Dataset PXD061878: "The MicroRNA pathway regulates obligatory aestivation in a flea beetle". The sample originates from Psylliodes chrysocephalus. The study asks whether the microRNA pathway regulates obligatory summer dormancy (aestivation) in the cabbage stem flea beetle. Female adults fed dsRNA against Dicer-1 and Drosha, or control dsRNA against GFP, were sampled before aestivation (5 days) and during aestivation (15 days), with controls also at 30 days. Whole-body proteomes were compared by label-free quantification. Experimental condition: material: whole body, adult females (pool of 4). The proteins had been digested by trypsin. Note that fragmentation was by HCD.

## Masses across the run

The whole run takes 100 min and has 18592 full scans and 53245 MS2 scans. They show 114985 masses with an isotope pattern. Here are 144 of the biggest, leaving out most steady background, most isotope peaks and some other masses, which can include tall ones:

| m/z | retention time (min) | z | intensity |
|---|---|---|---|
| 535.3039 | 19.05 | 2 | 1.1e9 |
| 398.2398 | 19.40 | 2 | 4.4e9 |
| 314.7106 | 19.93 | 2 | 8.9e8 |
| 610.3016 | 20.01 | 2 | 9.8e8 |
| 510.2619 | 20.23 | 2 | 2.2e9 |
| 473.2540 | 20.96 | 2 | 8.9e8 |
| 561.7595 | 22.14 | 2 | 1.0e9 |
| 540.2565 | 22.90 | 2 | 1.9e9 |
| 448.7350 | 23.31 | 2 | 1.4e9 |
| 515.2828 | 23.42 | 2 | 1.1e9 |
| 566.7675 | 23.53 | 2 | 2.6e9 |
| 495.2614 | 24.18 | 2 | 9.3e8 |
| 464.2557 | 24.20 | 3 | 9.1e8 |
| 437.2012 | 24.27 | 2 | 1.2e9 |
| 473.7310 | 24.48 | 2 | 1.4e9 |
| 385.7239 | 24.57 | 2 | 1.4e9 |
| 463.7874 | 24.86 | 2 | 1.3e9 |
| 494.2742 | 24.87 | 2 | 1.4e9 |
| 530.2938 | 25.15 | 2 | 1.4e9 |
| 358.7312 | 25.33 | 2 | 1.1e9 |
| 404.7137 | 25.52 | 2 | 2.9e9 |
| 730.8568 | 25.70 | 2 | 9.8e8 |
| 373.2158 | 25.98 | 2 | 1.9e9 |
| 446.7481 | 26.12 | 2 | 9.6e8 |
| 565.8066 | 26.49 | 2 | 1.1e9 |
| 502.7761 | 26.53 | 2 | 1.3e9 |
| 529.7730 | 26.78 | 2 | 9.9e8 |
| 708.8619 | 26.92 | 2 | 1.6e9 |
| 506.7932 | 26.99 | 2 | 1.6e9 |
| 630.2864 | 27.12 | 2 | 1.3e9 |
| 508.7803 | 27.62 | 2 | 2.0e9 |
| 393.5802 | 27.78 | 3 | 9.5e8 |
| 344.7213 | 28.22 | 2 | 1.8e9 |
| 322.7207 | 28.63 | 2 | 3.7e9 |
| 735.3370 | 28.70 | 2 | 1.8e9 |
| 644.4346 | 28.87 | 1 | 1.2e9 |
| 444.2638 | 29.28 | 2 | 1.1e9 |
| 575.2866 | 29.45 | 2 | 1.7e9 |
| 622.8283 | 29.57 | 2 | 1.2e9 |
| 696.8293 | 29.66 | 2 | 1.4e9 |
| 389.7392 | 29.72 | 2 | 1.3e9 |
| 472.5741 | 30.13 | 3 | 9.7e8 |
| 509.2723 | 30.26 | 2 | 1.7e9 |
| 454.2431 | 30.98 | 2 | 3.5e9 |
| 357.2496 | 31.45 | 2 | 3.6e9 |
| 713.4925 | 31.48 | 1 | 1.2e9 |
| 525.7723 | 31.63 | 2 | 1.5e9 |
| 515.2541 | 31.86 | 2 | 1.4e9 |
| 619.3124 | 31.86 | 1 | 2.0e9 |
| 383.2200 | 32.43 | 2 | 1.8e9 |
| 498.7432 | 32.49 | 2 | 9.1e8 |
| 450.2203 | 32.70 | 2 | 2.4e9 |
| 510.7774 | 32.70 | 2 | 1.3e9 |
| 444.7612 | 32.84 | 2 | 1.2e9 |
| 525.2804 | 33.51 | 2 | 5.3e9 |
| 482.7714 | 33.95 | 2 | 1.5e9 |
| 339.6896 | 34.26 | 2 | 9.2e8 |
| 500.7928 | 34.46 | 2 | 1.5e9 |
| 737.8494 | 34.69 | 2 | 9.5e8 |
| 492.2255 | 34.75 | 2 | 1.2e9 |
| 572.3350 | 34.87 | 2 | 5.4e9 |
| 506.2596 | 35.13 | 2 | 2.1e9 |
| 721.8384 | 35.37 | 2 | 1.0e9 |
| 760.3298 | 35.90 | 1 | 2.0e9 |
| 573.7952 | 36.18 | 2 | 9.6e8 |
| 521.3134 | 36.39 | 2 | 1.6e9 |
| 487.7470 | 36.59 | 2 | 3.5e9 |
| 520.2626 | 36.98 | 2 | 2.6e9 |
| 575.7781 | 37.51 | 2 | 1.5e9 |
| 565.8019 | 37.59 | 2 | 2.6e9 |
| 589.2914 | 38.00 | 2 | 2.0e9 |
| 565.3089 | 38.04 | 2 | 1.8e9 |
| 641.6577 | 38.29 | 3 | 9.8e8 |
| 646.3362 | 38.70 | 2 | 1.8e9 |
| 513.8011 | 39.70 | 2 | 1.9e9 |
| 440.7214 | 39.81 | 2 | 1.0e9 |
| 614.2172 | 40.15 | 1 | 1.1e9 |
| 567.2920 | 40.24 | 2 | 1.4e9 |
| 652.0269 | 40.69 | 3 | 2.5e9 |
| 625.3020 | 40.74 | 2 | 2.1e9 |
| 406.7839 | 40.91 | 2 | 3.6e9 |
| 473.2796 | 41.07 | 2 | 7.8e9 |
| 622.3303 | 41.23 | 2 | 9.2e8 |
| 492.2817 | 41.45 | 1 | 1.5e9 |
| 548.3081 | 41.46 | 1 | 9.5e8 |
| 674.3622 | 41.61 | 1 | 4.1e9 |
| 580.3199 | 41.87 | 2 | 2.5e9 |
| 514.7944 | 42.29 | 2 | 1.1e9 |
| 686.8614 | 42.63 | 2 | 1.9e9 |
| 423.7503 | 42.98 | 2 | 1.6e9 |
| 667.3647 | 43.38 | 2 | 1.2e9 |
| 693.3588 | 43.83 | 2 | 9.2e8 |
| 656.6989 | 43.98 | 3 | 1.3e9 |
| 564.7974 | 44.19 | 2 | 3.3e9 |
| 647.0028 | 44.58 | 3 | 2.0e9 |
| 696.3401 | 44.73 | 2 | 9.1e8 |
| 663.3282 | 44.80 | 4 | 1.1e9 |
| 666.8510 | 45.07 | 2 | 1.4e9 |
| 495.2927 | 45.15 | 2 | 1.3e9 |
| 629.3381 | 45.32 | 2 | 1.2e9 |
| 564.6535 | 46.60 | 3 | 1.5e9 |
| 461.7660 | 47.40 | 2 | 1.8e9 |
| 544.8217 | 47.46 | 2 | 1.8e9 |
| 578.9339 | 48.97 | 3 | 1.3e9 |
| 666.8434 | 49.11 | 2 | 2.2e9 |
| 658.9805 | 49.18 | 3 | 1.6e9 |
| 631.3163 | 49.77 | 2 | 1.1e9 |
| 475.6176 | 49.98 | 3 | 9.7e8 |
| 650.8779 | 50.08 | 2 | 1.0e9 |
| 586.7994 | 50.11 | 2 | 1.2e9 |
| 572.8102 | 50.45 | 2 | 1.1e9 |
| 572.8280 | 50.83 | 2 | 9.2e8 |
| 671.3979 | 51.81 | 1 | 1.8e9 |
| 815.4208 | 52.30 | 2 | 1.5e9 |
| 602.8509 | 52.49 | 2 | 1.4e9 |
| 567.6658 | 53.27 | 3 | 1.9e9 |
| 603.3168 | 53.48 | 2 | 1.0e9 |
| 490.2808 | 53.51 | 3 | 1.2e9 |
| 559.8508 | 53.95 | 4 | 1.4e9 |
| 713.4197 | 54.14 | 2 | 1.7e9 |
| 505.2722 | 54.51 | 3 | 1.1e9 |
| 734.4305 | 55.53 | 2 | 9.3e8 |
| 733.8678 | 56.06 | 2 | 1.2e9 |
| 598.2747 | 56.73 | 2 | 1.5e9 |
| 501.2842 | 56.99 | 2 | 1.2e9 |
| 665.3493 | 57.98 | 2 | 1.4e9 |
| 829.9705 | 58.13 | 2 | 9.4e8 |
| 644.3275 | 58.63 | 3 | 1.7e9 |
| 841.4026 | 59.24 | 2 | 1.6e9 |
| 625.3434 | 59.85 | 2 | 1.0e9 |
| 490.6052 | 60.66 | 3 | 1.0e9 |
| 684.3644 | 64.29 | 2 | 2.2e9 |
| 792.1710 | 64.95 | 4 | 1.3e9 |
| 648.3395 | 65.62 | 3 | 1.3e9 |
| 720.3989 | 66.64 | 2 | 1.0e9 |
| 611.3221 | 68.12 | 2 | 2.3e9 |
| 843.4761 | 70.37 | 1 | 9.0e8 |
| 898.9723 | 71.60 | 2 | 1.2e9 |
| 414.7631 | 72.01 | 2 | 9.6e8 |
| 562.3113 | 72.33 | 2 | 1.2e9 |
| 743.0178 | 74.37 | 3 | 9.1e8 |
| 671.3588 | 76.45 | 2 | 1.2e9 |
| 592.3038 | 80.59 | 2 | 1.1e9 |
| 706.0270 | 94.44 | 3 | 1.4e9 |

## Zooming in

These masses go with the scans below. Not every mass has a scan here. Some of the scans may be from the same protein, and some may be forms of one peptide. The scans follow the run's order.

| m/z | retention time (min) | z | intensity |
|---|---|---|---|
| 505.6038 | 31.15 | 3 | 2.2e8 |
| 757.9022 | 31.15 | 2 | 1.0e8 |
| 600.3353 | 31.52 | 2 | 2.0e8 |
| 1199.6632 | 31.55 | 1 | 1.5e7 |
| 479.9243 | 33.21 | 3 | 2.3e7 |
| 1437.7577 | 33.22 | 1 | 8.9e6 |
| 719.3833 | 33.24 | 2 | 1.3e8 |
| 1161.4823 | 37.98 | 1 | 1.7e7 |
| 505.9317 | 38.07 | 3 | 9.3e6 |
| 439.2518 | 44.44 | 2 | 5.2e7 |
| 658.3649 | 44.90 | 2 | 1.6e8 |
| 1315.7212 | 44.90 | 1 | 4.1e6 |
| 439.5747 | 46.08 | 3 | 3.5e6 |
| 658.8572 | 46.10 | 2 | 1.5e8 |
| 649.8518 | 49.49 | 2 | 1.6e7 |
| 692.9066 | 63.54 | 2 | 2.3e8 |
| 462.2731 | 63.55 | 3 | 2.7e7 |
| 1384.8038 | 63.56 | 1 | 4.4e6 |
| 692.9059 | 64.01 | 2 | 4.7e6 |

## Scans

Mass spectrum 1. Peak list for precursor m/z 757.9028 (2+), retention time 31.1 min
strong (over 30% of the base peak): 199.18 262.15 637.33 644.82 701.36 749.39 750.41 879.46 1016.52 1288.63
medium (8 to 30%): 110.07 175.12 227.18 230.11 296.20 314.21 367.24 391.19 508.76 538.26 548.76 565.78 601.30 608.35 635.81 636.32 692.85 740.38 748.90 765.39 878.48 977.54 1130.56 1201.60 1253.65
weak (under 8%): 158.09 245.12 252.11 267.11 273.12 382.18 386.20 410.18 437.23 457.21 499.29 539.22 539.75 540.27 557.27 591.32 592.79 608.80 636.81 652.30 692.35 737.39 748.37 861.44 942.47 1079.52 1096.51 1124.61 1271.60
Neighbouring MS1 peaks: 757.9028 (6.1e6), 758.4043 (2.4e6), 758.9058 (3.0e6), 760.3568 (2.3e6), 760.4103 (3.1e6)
Assignment: LLSANHEIVFESR, probability 0.99
From: Apolipophorin (PSYICH_LOCUS3168, A0A9P0CET2)
Peaks accounted for:
y11(2+) 644.82
y2 262.15
precursor-NH3(2+) 749.39
y7 879.46
a2 199.18
y6 750.41
y8 1016.52
y11 1288.63
y5 637.33
y12(2+) 701.36
y4 538.26
y8(2+) 508.76
b2 227.18
y9 1130.56
precursor-H2O(2+) 748.90
y9(2+) 565.78
y1 175.12
b7 765.39
y10(2+) 601.30
b3 314.21
b8 878.48
immonium H 110.07
y10 1201.60
y3 391.19
b9 977.54
b3-H2O 296.20
b11 1253.65
y11-H2O(2+) 635.81
y12-NH3(2+) 692.85
b4-H2O 367.24
b8-NH3 861.44
y2-NH3 245.12
y11-NH3 1271.60
y12-H2O(2+) 692.35
y10-NH3(2+) 592.79
int SAN 273.12
int LSAN 386.20
y9-NH3(2+) 557.27
int SANH 410.18
int NH 252.11
b7-NH3 748.37
int HE 267.11
y1-NH3 158.09
b5 499.29
b10 1124.61

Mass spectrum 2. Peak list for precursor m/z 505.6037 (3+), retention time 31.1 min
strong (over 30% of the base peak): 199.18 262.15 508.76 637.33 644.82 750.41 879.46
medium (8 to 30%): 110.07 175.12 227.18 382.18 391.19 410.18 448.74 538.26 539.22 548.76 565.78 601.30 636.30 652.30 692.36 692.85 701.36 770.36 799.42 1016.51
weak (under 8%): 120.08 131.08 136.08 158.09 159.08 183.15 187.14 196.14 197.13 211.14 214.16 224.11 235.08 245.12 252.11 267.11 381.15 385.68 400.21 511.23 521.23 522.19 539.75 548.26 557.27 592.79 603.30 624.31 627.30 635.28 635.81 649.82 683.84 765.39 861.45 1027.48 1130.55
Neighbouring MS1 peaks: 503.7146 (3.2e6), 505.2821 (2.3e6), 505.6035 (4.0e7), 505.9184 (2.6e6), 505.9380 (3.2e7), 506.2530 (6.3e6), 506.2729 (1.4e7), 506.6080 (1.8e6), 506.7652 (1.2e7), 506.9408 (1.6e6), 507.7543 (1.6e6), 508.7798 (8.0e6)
The same neutral mass as scan 1, in a different charge state and at about the same time. Shared peaks include scan 1's y7, y8, y8(2+), y9, y9(2+), y10(2+), y11(2+) and y12(2+).
Assignment: LLSANHEIVFESR, probability 0.99
From: Apolipophorin (PSYICH_LOCUS3168, A0A9P0CET2)
Peaks accounted for:
a2 199.18
y11(2+) 644.82
y2 262.15
y7 879.46
y6 750.41
y5 637.33
y8(2+) 508.76
y4 538.26
y11-NH3(2+) 636.30
y12(2+) 701.36
b2 227.18
immonium H 110.07
y9(2+) 565.78
int SANH 410.18
y8 1016.51
y12-NH3(2+) 692.85
y1 175.12
y3 391.19
y10(2+) 601.30
y12-H2O(2+) 692.36
immonium F 120.08
y11-H2O(2+) 635.81
int NH 252.11
int HE 267.11
y9-NH3(2+) 557.27
y2-NH3 245.12
int SA-CO 131.08
y10-NH3(2+) 592.79
int SA 159.08
b7 765.39
y1-NH3 158.09
int NH-CO 224.11
y9 1130.55
b8-NH3 861.45

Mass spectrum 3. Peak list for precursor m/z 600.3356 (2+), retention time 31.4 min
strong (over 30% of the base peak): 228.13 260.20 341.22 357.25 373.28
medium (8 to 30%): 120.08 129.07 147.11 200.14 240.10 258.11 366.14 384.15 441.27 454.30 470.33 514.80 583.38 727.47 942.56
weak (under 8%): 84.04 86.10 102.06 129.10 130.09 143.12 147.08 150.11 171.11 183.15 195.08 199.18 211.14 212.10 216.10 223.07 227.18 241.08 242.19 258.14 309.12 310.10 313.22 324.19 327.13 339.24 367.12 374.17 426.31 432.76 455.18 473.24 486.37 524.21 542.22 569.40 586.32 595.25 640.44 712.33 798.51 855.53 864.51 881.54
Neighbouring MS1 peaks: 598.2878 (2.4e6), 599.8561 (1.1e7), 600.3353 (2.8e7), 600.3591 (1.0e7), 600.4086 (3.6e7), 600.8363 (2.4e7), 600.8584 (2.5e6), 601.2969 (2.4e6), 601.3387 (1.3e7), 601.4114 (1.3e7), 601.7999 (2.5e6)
Assignment: EQSGASAVIPLK, probability 0.99
From: Apolipophorin (PSYICH_LOCUS3168, A0A9P0CET2)
Peaks accounted for:
y3 357.25
y2 260.20
b2-H2O 240.10
y1 147.11
y10 942.56
y7 727.47
b4-H2O 384.15
b2 258.11
y4 470.33
y9 855.53
y1-H2O 129.10
immonium L/I 86.10
y6 640.44
a1 102.06
y2-H2O 242.19
b3-H2O 327.13
y8 798.51
b2-NH3 241.08
y5 569.40
y1-NH3 130.09
int SAV 258.14
immonium E-H2O 84.04
b8-H2O 712.33
int SGA 216.10
y3-H2O 339.24
b6-H2O 542.22

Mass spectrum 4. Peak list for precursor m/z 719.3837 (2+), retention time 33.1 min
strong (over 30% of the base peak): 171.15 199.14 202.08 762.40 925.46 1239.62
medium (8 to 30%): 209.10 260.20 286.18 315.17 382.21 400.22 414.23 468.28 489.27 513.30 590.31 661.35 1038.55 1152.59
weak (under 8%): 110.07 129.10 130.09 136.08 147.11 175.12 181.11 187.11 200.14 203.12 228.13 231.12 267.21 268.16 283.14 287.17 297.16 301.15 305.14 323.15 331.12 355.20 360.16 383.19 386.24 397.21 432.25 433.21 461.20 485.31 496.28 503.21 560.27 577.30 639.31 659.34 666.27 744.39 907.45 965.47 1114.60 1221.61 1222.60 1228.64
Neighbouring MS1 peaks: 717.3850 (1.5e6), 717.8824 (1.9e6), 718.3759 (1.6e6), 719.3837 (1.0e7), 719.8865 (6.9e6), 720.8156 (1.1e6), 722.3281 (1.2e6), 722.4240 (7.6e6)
Assignment: VVSNLYTATGGDLK, probability 0.99
From: Apolipophorin (PSYICH_LOCUS3168, A0A9P0CET2)
Peaks accounted for:
a2 171.15
y9 925.46
y8 762.40
y12 1239.62
b2 199.14
int SN 202.08
y7 661.35
int SNL 315.17
y6 590.31
y5 489.27
y10 1038.55
y4-H2O 414.23
y2 260.20
b5 513.30
y11 1152.59
b3 286.18
b4 400.22
b4-H2O 382.21
y1-H2O 129.10
a5 485.31
int VSN 301.15
y12-NH3 1222.60
y9-H2O 907.45
b5-NH3 496.28
y1 147.11
int NL-CO 200.14
y4 432.25
b4-NH3 383.19
immonium Y 136.08
int NL 228.13
y12-H2O 1221.61
b3-H2O 268.16
int TGGD 331.12
y1-NH3 130.09
int SNL-H2O 297.16
int VS 187.11
int VSN-H2O 283.14
y8-H2O 744.39
b6-NH3 659.34

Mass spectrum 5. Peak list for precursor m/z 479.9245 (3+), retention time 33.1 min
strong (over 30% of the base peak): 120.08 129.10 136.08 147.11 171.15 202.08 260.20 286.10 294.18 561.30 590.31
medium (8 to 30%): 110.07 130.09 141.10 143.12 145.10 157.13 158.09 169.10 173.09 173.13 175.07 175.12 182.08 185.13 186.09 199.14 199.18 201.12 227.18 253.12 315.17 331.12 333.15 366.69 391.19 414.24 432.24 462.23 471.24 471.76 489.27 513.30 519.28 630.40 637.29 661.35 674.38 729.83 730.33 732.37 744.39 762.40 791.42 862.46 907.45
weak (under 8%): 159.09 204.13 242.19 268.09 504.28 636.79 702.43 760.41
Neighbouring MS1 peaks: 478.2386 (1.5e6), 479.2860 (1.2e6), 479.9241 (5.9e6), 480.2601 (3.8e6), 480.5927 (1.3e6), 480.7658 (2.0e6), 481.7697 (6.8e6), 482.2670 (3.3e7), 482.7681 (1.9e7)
The same neutral mass as scan 4, in a different charge state and at about the same time. The peaks in common include scan 4's b5, y1, y2, y4, y5, y6, y7 and y8.
Assignment: VVSNLYTATGGDLK, probability 0.99
From: Apolipophorin (PSYICH_LOCUS3168, A0A9P0CET2)
Peaks accounted for:
immonium Y 136.08
a2 171.15
y1-H2O 129.10
y6 590.31
y1 147.11
y2 260.20
y8 762.40
y5 489.27
int SNL 315.17
y7 661.35
b2 199.14
b5 513.30
y1-NH3 130.09
y4-H2O 414.24
y9-H2O 907.45
int TGGD 331.12
y4 432.24
y8-H2O 744.39
y2-H2O 242.19

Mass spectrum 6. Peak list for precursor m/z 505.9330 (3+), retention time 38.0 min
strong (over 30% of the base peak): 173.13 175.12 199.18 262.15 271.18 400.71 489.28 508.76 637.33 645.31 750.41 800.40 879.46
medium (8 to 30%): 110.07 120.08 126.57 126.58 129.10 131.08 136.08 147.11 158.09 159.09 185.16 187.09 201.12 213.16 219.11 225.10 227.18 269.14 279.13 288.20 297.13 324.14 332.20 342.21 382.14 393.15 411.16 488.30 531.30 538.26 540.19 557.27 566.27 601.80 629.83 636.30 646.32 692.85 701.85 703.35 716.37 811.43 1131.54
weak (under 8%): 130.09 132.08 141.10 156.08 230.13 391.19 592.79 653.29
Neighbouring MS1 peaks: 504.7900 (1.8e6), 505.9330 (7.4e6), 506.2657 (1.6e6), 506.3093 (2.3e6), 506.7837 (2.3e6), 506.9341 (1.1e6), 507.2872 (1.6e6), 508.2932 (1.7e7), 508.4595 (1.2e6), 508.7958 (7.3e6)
Compared with scan 1, the neutral mass is about 0.99 Da heavier. The peaks in common include that scan's b2, y1, y2, y3, y4, y6 and y8(2+). Moved by the same mass, divided by the ion's charge: that scan's b8 to 879.46, y9 to 1131.54, y9(2+) to 566.27, y10(2+) to 601.80, y11(2+) to 645.31.
Assignment: LLSAN(deam)HEIVFESR, probability 0.99
From: Apolipophorin (PSYICH_LOCUS3168, A0A9P0CET2)
Peaks accounted for:
a2 199.18
y1 175.12
b8 879.46
y11(2+) 645.31
b6 637.33
y6 750.41
y2 262.15
int LS-CO 173.13
y8(2+) 508.76
y9(2+) 566.27
y11-H2O(2+) 636.30
y4 538.26
b2 227.18
int IV-CO 185.16
y9-H2O(2+) 557.27
immonium H 110.07
int SAN(deam)H 411.16
y12(2+) 701.85
y10(2+) 601.80
immonium F 120.08
int LS 201.12
y1-NH3 158.09
y12-H2O(2+) 692.85
int N(deam)HE 382.14
y9 1131.54
int IV 213.16
y3 391.19
y10-H2O(2+) 592.79

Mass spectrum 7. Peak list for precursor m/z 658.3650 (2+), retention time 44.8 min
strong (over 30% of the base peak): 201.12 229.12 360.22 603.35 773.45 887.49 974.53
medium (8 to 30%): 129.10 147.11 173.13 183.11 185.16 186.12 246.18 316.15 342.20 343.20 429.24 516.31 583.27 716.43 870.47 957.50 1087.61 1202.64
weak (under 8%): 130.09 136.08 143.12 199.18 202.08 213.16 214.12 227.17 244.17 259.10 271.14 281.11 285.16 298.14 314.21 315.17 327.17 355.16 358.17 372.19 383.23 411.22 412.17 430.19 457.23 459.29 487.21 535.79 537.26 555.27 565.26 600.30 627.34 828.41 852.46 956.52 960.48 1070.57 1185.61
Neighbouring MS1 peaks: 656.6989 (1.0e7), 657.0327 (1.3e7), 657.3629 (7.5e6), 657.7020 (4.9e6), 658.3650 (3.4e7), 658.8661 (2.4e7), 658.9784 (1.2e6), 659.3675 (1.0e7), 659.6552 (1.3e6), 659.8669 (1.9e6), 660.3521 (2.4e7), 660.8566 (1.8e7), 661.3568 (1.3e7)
Assignment: IDLSNGLSGVNVK, probability 0.99
From: Apolipophorin (PSYICH_LOCUS3168, A0A9P0CET2)
Peaks accounted for:
b2 229.12
y6 603.35
y10 974.53
a2 201.12
y8 773.45
y9 887.49
y3 360.22
y5 516.31
b3 342.20
y7 716.43
y12 1202.64
y11 1087.61
y1 147.11
y10-NH3 957.50
b6-NH3 583.27
int DLS 316.15
y3-NH3 343.20
b4 429.24
y2 246.18
y1-H2O 129.10
y9-NH3 870.47
int VN-CO 186.12
int DLS-H2O 298.14
b4-H2O 411.22
y1-NH3 130.09
int VN 214.12
y4 459.29
y12-NH3 1185.61
int GVN 271.14
int LSNG 372.19
int LSN 315.17
int SNG 259.10
b6 600.30
int SGVN 358.17
int DLSN 430.19
int NGL 285.16
int SN 202.08
a3 314.21

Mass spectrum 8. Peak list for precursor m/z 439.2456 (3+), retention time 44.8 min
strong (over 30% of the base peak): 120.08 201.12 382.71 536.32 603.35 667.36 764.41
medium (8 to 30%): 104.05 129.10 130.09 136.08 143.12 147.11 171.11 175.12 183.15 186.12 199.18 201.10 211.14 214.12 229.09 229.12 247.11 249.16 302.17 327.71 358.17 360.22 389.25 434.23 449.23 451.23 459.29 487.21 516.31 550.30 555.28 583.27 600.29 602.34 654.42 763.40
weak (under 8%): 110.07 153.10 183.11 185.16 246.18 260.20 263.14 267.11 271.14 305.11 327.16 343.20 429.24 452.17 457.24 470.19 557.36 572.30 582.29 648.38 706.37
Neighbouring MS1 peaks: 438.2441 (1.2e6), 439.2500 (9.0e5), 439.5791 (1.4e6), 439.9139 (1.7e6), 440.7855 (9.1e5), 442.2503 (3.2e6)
The same neutral mass as scan 7, in a different charge state and at about the same time. Shared peaks include scan 7's b4, b6, y1, y2, y3, y4, y5 and y6.
Assignment: IDLSNGLSGVNVK, probability 0.99
From: Apolipophorin (PSYICH_LOCUS3168, A0A9P0CET2)
Peaks accounted for:
y6 603.35
a2 201.12
y5 516.31
y1 147.11
y1-H2O 129.10
y3 360.22
b6 600.29
b2 229.12
y1-NH3 130.09
int SGVN 358.17
y6(2+) 302.17
y4 459.29
b6-NH3 583.27
y2 246.18
b6-H2O 582.29
b4 429.24
int GVN 271.14
a6 572.30
y3-NH3 343.20
Further peaks fit a co-eluting peptide: LPMFLTR (2+), giving y1 175.12, b2 211.14, y3 389.25, y4 536.32, y5 667.36, y6 764.41

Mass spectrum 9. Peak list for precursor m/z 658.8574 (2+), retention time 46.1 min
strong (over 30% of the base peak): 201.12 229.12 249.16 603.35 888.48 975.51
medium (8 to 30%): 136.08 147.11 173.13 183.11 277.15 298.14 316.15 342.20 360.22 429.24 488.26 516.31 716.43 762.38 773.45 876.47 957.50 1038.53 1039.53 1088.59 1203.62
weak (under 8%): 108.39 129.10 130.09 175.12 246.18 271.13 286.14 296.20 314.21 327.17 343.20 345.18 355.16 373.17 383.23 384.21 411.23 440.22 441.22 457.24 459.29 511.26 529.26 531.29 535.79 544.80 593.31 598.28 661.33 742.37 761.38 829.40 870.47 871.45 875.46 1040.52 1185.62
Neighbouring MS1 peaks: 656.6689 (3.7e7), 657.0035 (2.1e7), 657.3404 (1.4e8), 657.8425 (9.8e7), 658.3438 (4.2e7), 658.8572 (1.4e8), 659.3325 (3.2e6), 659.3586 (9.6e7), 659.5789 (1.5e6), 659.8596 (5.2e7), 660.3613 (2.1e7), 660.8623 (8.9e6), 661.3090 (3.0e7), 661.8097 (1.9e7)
Against scan 7, the neutral mass is about 0.98 Da heavier. Recurring here: scan 7's y1, y2, y3, y4, y5, y6, y7 and y8. Shifted by that mass: that scan's y9 to 888.48, y10 to 975.51, y11 to 1088.59, y12 to 1203.62.
Assignment: IDLSN(deam)GLSGVNVK, probability 0.99
From: Apolipophorin (PSYICH_LOCUS3168, A0A9P0CET2)
Peaks accounted for:
b2 229.12
y10 975.51
y9 888.48
a2 201.12
y6 603.35
y8 773.45
y3 360.22
b3 342.20
y11 1088.59
y12 1203.62
y5 516.31
y10(2+) 488.26
int DLS 316.15
y7 716.43
y1 147.11
int DLS-H2O 298.14
b4 429.24
y3-NH3 343.20
y2 246.18
b4-H2O 411.23
y9-H2O 870.47
y9-NH3 871.45
y1-NH3 130.09
int LSN(deam)G 373.17
y1-H2O 129.10
y11-H2O(2+) 535.79
y11(2+) 544.80
y4 459.29
y12-H2O(2+) 593.31
a3 314.21
int N(deam)GL 286.14
y12-H2O 1185.62

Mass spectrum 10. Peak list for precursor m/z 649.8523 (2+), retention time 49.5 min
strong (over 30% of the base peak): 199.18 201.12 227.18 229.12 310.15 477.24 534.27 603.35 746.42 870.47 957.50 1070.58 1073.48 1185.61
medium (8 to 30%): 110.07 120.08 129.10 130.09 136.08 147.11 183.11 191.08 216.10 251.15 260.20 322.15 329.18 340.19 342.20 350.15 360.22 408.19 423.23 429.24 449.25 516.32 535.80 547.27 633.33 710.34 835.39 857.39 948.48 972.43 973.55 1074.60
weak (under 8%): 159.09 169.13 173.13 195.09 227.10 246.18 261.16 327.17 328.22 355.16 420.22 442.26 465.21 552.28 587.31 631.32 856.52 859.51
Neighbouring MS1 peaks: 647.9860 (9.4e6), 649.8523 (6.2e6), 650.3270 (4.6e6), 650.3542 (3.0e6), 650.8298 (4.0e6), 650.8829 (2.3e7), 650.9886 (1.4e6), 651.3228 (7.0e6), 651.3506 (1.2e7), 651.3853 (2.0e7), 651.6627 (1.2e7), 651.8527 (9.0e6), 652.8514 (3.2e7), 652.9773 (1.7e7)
Relative to scan 8, this peptide measures about 17.02 Da lighter. Recurring here: scan 8's b2, y1, y2, y3, y5 and y6.
Assignment: IDLSN(-nh3)GLSGVNVK, probability 0.70; else something else, probability 0.30
From: Apolipophorin (PSYICH_LOCUS3168, A0A9P0CET2), if the peptide is right
Peaks accounted for:
b2 229.12
y10 957.50
a2 201.12
y11 1070.58
y12 1185.61
y9 870.47
y6 603.35
y3 360.22
y1 147.11
y5 516.32
y1-H2O 129.10
y11(2+) 535.80
b3 342.20
y1-NH3 130.09
y4-NH3 442.26
y2 246.18
int LSN(-nh3)G 355.16

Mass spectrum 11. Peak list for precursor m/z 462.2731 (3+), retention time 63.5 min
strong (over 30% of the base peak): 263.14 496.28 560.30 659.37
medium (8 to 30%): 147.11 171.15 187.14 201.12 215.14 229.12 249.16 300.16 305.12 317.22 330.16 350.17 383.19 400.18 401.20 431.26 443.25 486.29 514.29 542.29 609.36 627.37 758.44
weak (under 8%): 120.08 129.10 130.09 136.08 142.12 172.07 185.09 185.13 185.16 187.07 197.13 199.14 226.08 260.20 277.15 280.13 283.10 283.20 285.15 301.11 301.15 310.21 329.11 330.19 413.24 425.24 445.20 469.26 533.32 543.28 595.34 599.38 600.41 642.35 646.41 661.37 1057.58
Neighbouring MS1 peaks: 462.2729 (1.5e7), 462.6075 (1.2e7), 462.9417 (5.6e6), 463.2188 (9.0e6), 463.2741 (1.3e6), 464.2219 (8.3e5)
Assignment: LTLDALVVENGLK, probability 0.99
From: Apolipophorin (PSYICH_LOCUS3168, A0A9P0CET2)
Peaks accounted for:
y6 659.37
y5 560.30
b5-H2O 496.28
y4 431.26
y7 758.44
b5 514.29
int TLDA 401.20
int LDA 300.16
a2 187.14
b2 215.14
b6-H2O 609.36
y3 317.22
int VV-CO 171.15
int LD 229.12
y1 147.11
b6 627.37
y5-H2O 542.29
a5 486.29
int TLD 330.16
int LD-CO 201.12
b4 443.25
int VENG 400.18
int AL 185.13
int NG 172.07
y1-H2O 129.10
int VV 199.14
int LDAL 413.24
int ENG 301.11
int NGL 285.15
a6 599.38
y2 260.20
y1-NH3 130.09
int DA 187.07
b3-H2O 310.21
y5-NH3 543.28
int ENG-H2O 283.10
b2-H2O 197.13
y6-NH3 642.35
y10 1057.58
b4-H2O 425.24
y6(2+) 330.19

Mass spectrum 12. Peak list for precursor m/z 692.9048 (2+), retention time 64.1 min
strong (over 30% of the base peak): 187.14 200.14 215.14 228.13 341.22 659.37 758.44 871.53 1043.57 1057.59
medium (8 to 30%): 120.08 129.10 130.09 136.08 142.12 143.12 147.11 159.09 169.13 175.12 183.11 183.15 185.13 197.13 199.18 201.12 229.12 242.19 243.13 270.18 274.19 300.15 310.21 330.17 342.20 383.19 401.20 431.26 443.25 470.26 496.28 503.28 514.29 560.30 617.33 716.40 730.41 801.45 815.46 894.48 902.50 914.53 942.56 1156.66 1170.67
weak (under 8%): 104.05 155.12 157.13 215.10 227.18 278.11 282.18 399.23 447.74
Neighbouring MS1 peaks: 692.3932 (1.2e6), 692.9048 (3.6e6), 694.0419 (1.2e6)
The same neutral mass as scan 11, at another charge. The peaks in common include scan 11's b4, b5, y1, y4, y5, y6, y7 and y10.
Assignment: LTLDALVVENGLK, probability 0.99
From: Apolipophorin (PSYICH_LOCUS3168, A0A9P0CET2)
Peaks accounted for:
b2 215.14
a2 187.14
y7 758.44
y6 659.37
y10 1057.59
y8 871.53
y2-H2O 242.19
y11 1170.67
b2-H2O 197.13
int LDA 300.15
y9 942.56
y5 560.30
y1 147.11
y4 431.26
b3-H2O 310.21
int TLD 330.17
b5-H2O 496.28
y1-H2O 129.10
int TLDA 401.20
b5 514.29
y1-NH3 130.09
b4 443.25
int DALV 399.23

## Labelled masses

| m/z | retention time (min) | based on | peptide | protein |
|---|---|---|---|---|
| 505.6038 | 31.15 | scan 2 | LLSANHEIVFESR | Apolipophorin (A0A9P0CET2) |
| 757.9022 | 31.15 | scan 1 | LLSANHEIVFESR | Apolipophorin (A0A9P0CET2) |
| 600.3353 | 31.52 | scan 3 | EQSGASAVIPLK | Apolipophorin (A0A9P0CET2) |
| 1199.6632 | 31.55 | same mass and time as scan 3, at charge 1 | EQSGASAVIPLK | Apolipophorin (A0A9P0CET2) |
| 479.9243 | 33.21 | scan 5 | VVSNLYTATGGDLK | Apolipophorin (A0A9P0CET2) |
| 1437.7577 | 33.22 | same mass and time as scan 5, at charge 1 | VVSNLYTATGGDLK | Apolipophorin (A0A9P0CET2) |
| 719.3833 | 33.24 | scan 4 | VVSNLYTATGGDLK | Apolipophorin (A0A9P0CET2) |
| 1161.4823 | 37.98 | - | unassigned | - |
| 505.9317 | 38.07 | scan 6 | LLSAN(deam)HEIVFESR | Apolipophorin (A0A9P0CET2) |
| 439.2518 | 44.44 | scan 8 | IDLSNGLSGVNVK | Apolipophorin (A0A9P0CET2) |
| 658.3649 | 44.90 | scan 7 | IDLSNGLSGVNVK | Apolipophorin (A0A9P0CET2) |
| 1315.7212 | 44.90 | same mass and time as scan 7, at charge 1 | IDLSNGLSGVNVK | Apolipophorin (A0A9P0CET2) |
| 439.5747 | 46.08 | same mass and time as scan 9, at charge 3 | IDLSN(deam)GLSGVNVK | Apolipophorin (A0A9P0CET2) |
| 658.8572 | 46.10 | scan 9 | IDLSN(deam)GLSGVNVK | Apolipophorin (A0A9P0CET2) |
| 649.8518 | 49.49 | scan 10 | IDLSN(-nh3)GLSGVNVK (uncertain) | Apolipophorin (A0A9P0CET2), if the peptide is right |
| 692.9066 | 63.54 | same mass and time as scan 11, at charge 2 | LTLDALVVENGLK | Apolipophorin (A0A9P0CET2) |
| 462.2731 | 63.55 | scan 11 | LTLDALVVENGLK | Apolipophorin (A0A9P0CET2) |
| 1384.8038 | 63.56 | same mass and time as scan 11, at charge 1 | LTLDALVVENGLK | Apolipophorin (A0A9P0CET2) |
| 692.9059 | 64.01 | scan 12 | LTLDALVVENGLK | Apolipophorin (A0A9P0CET2) |

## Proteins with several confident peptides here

- Scans 1, 2, 3, 4, 5, 6, 7, 8, 9, 11 and 12: 5 peptides of Apolipophorin (PSYICH_LOCUS3168, A0A9P0CET2). These scans cover residues 863-902 and 912-936 of its 3356 residues. Scan 10 may belong here too.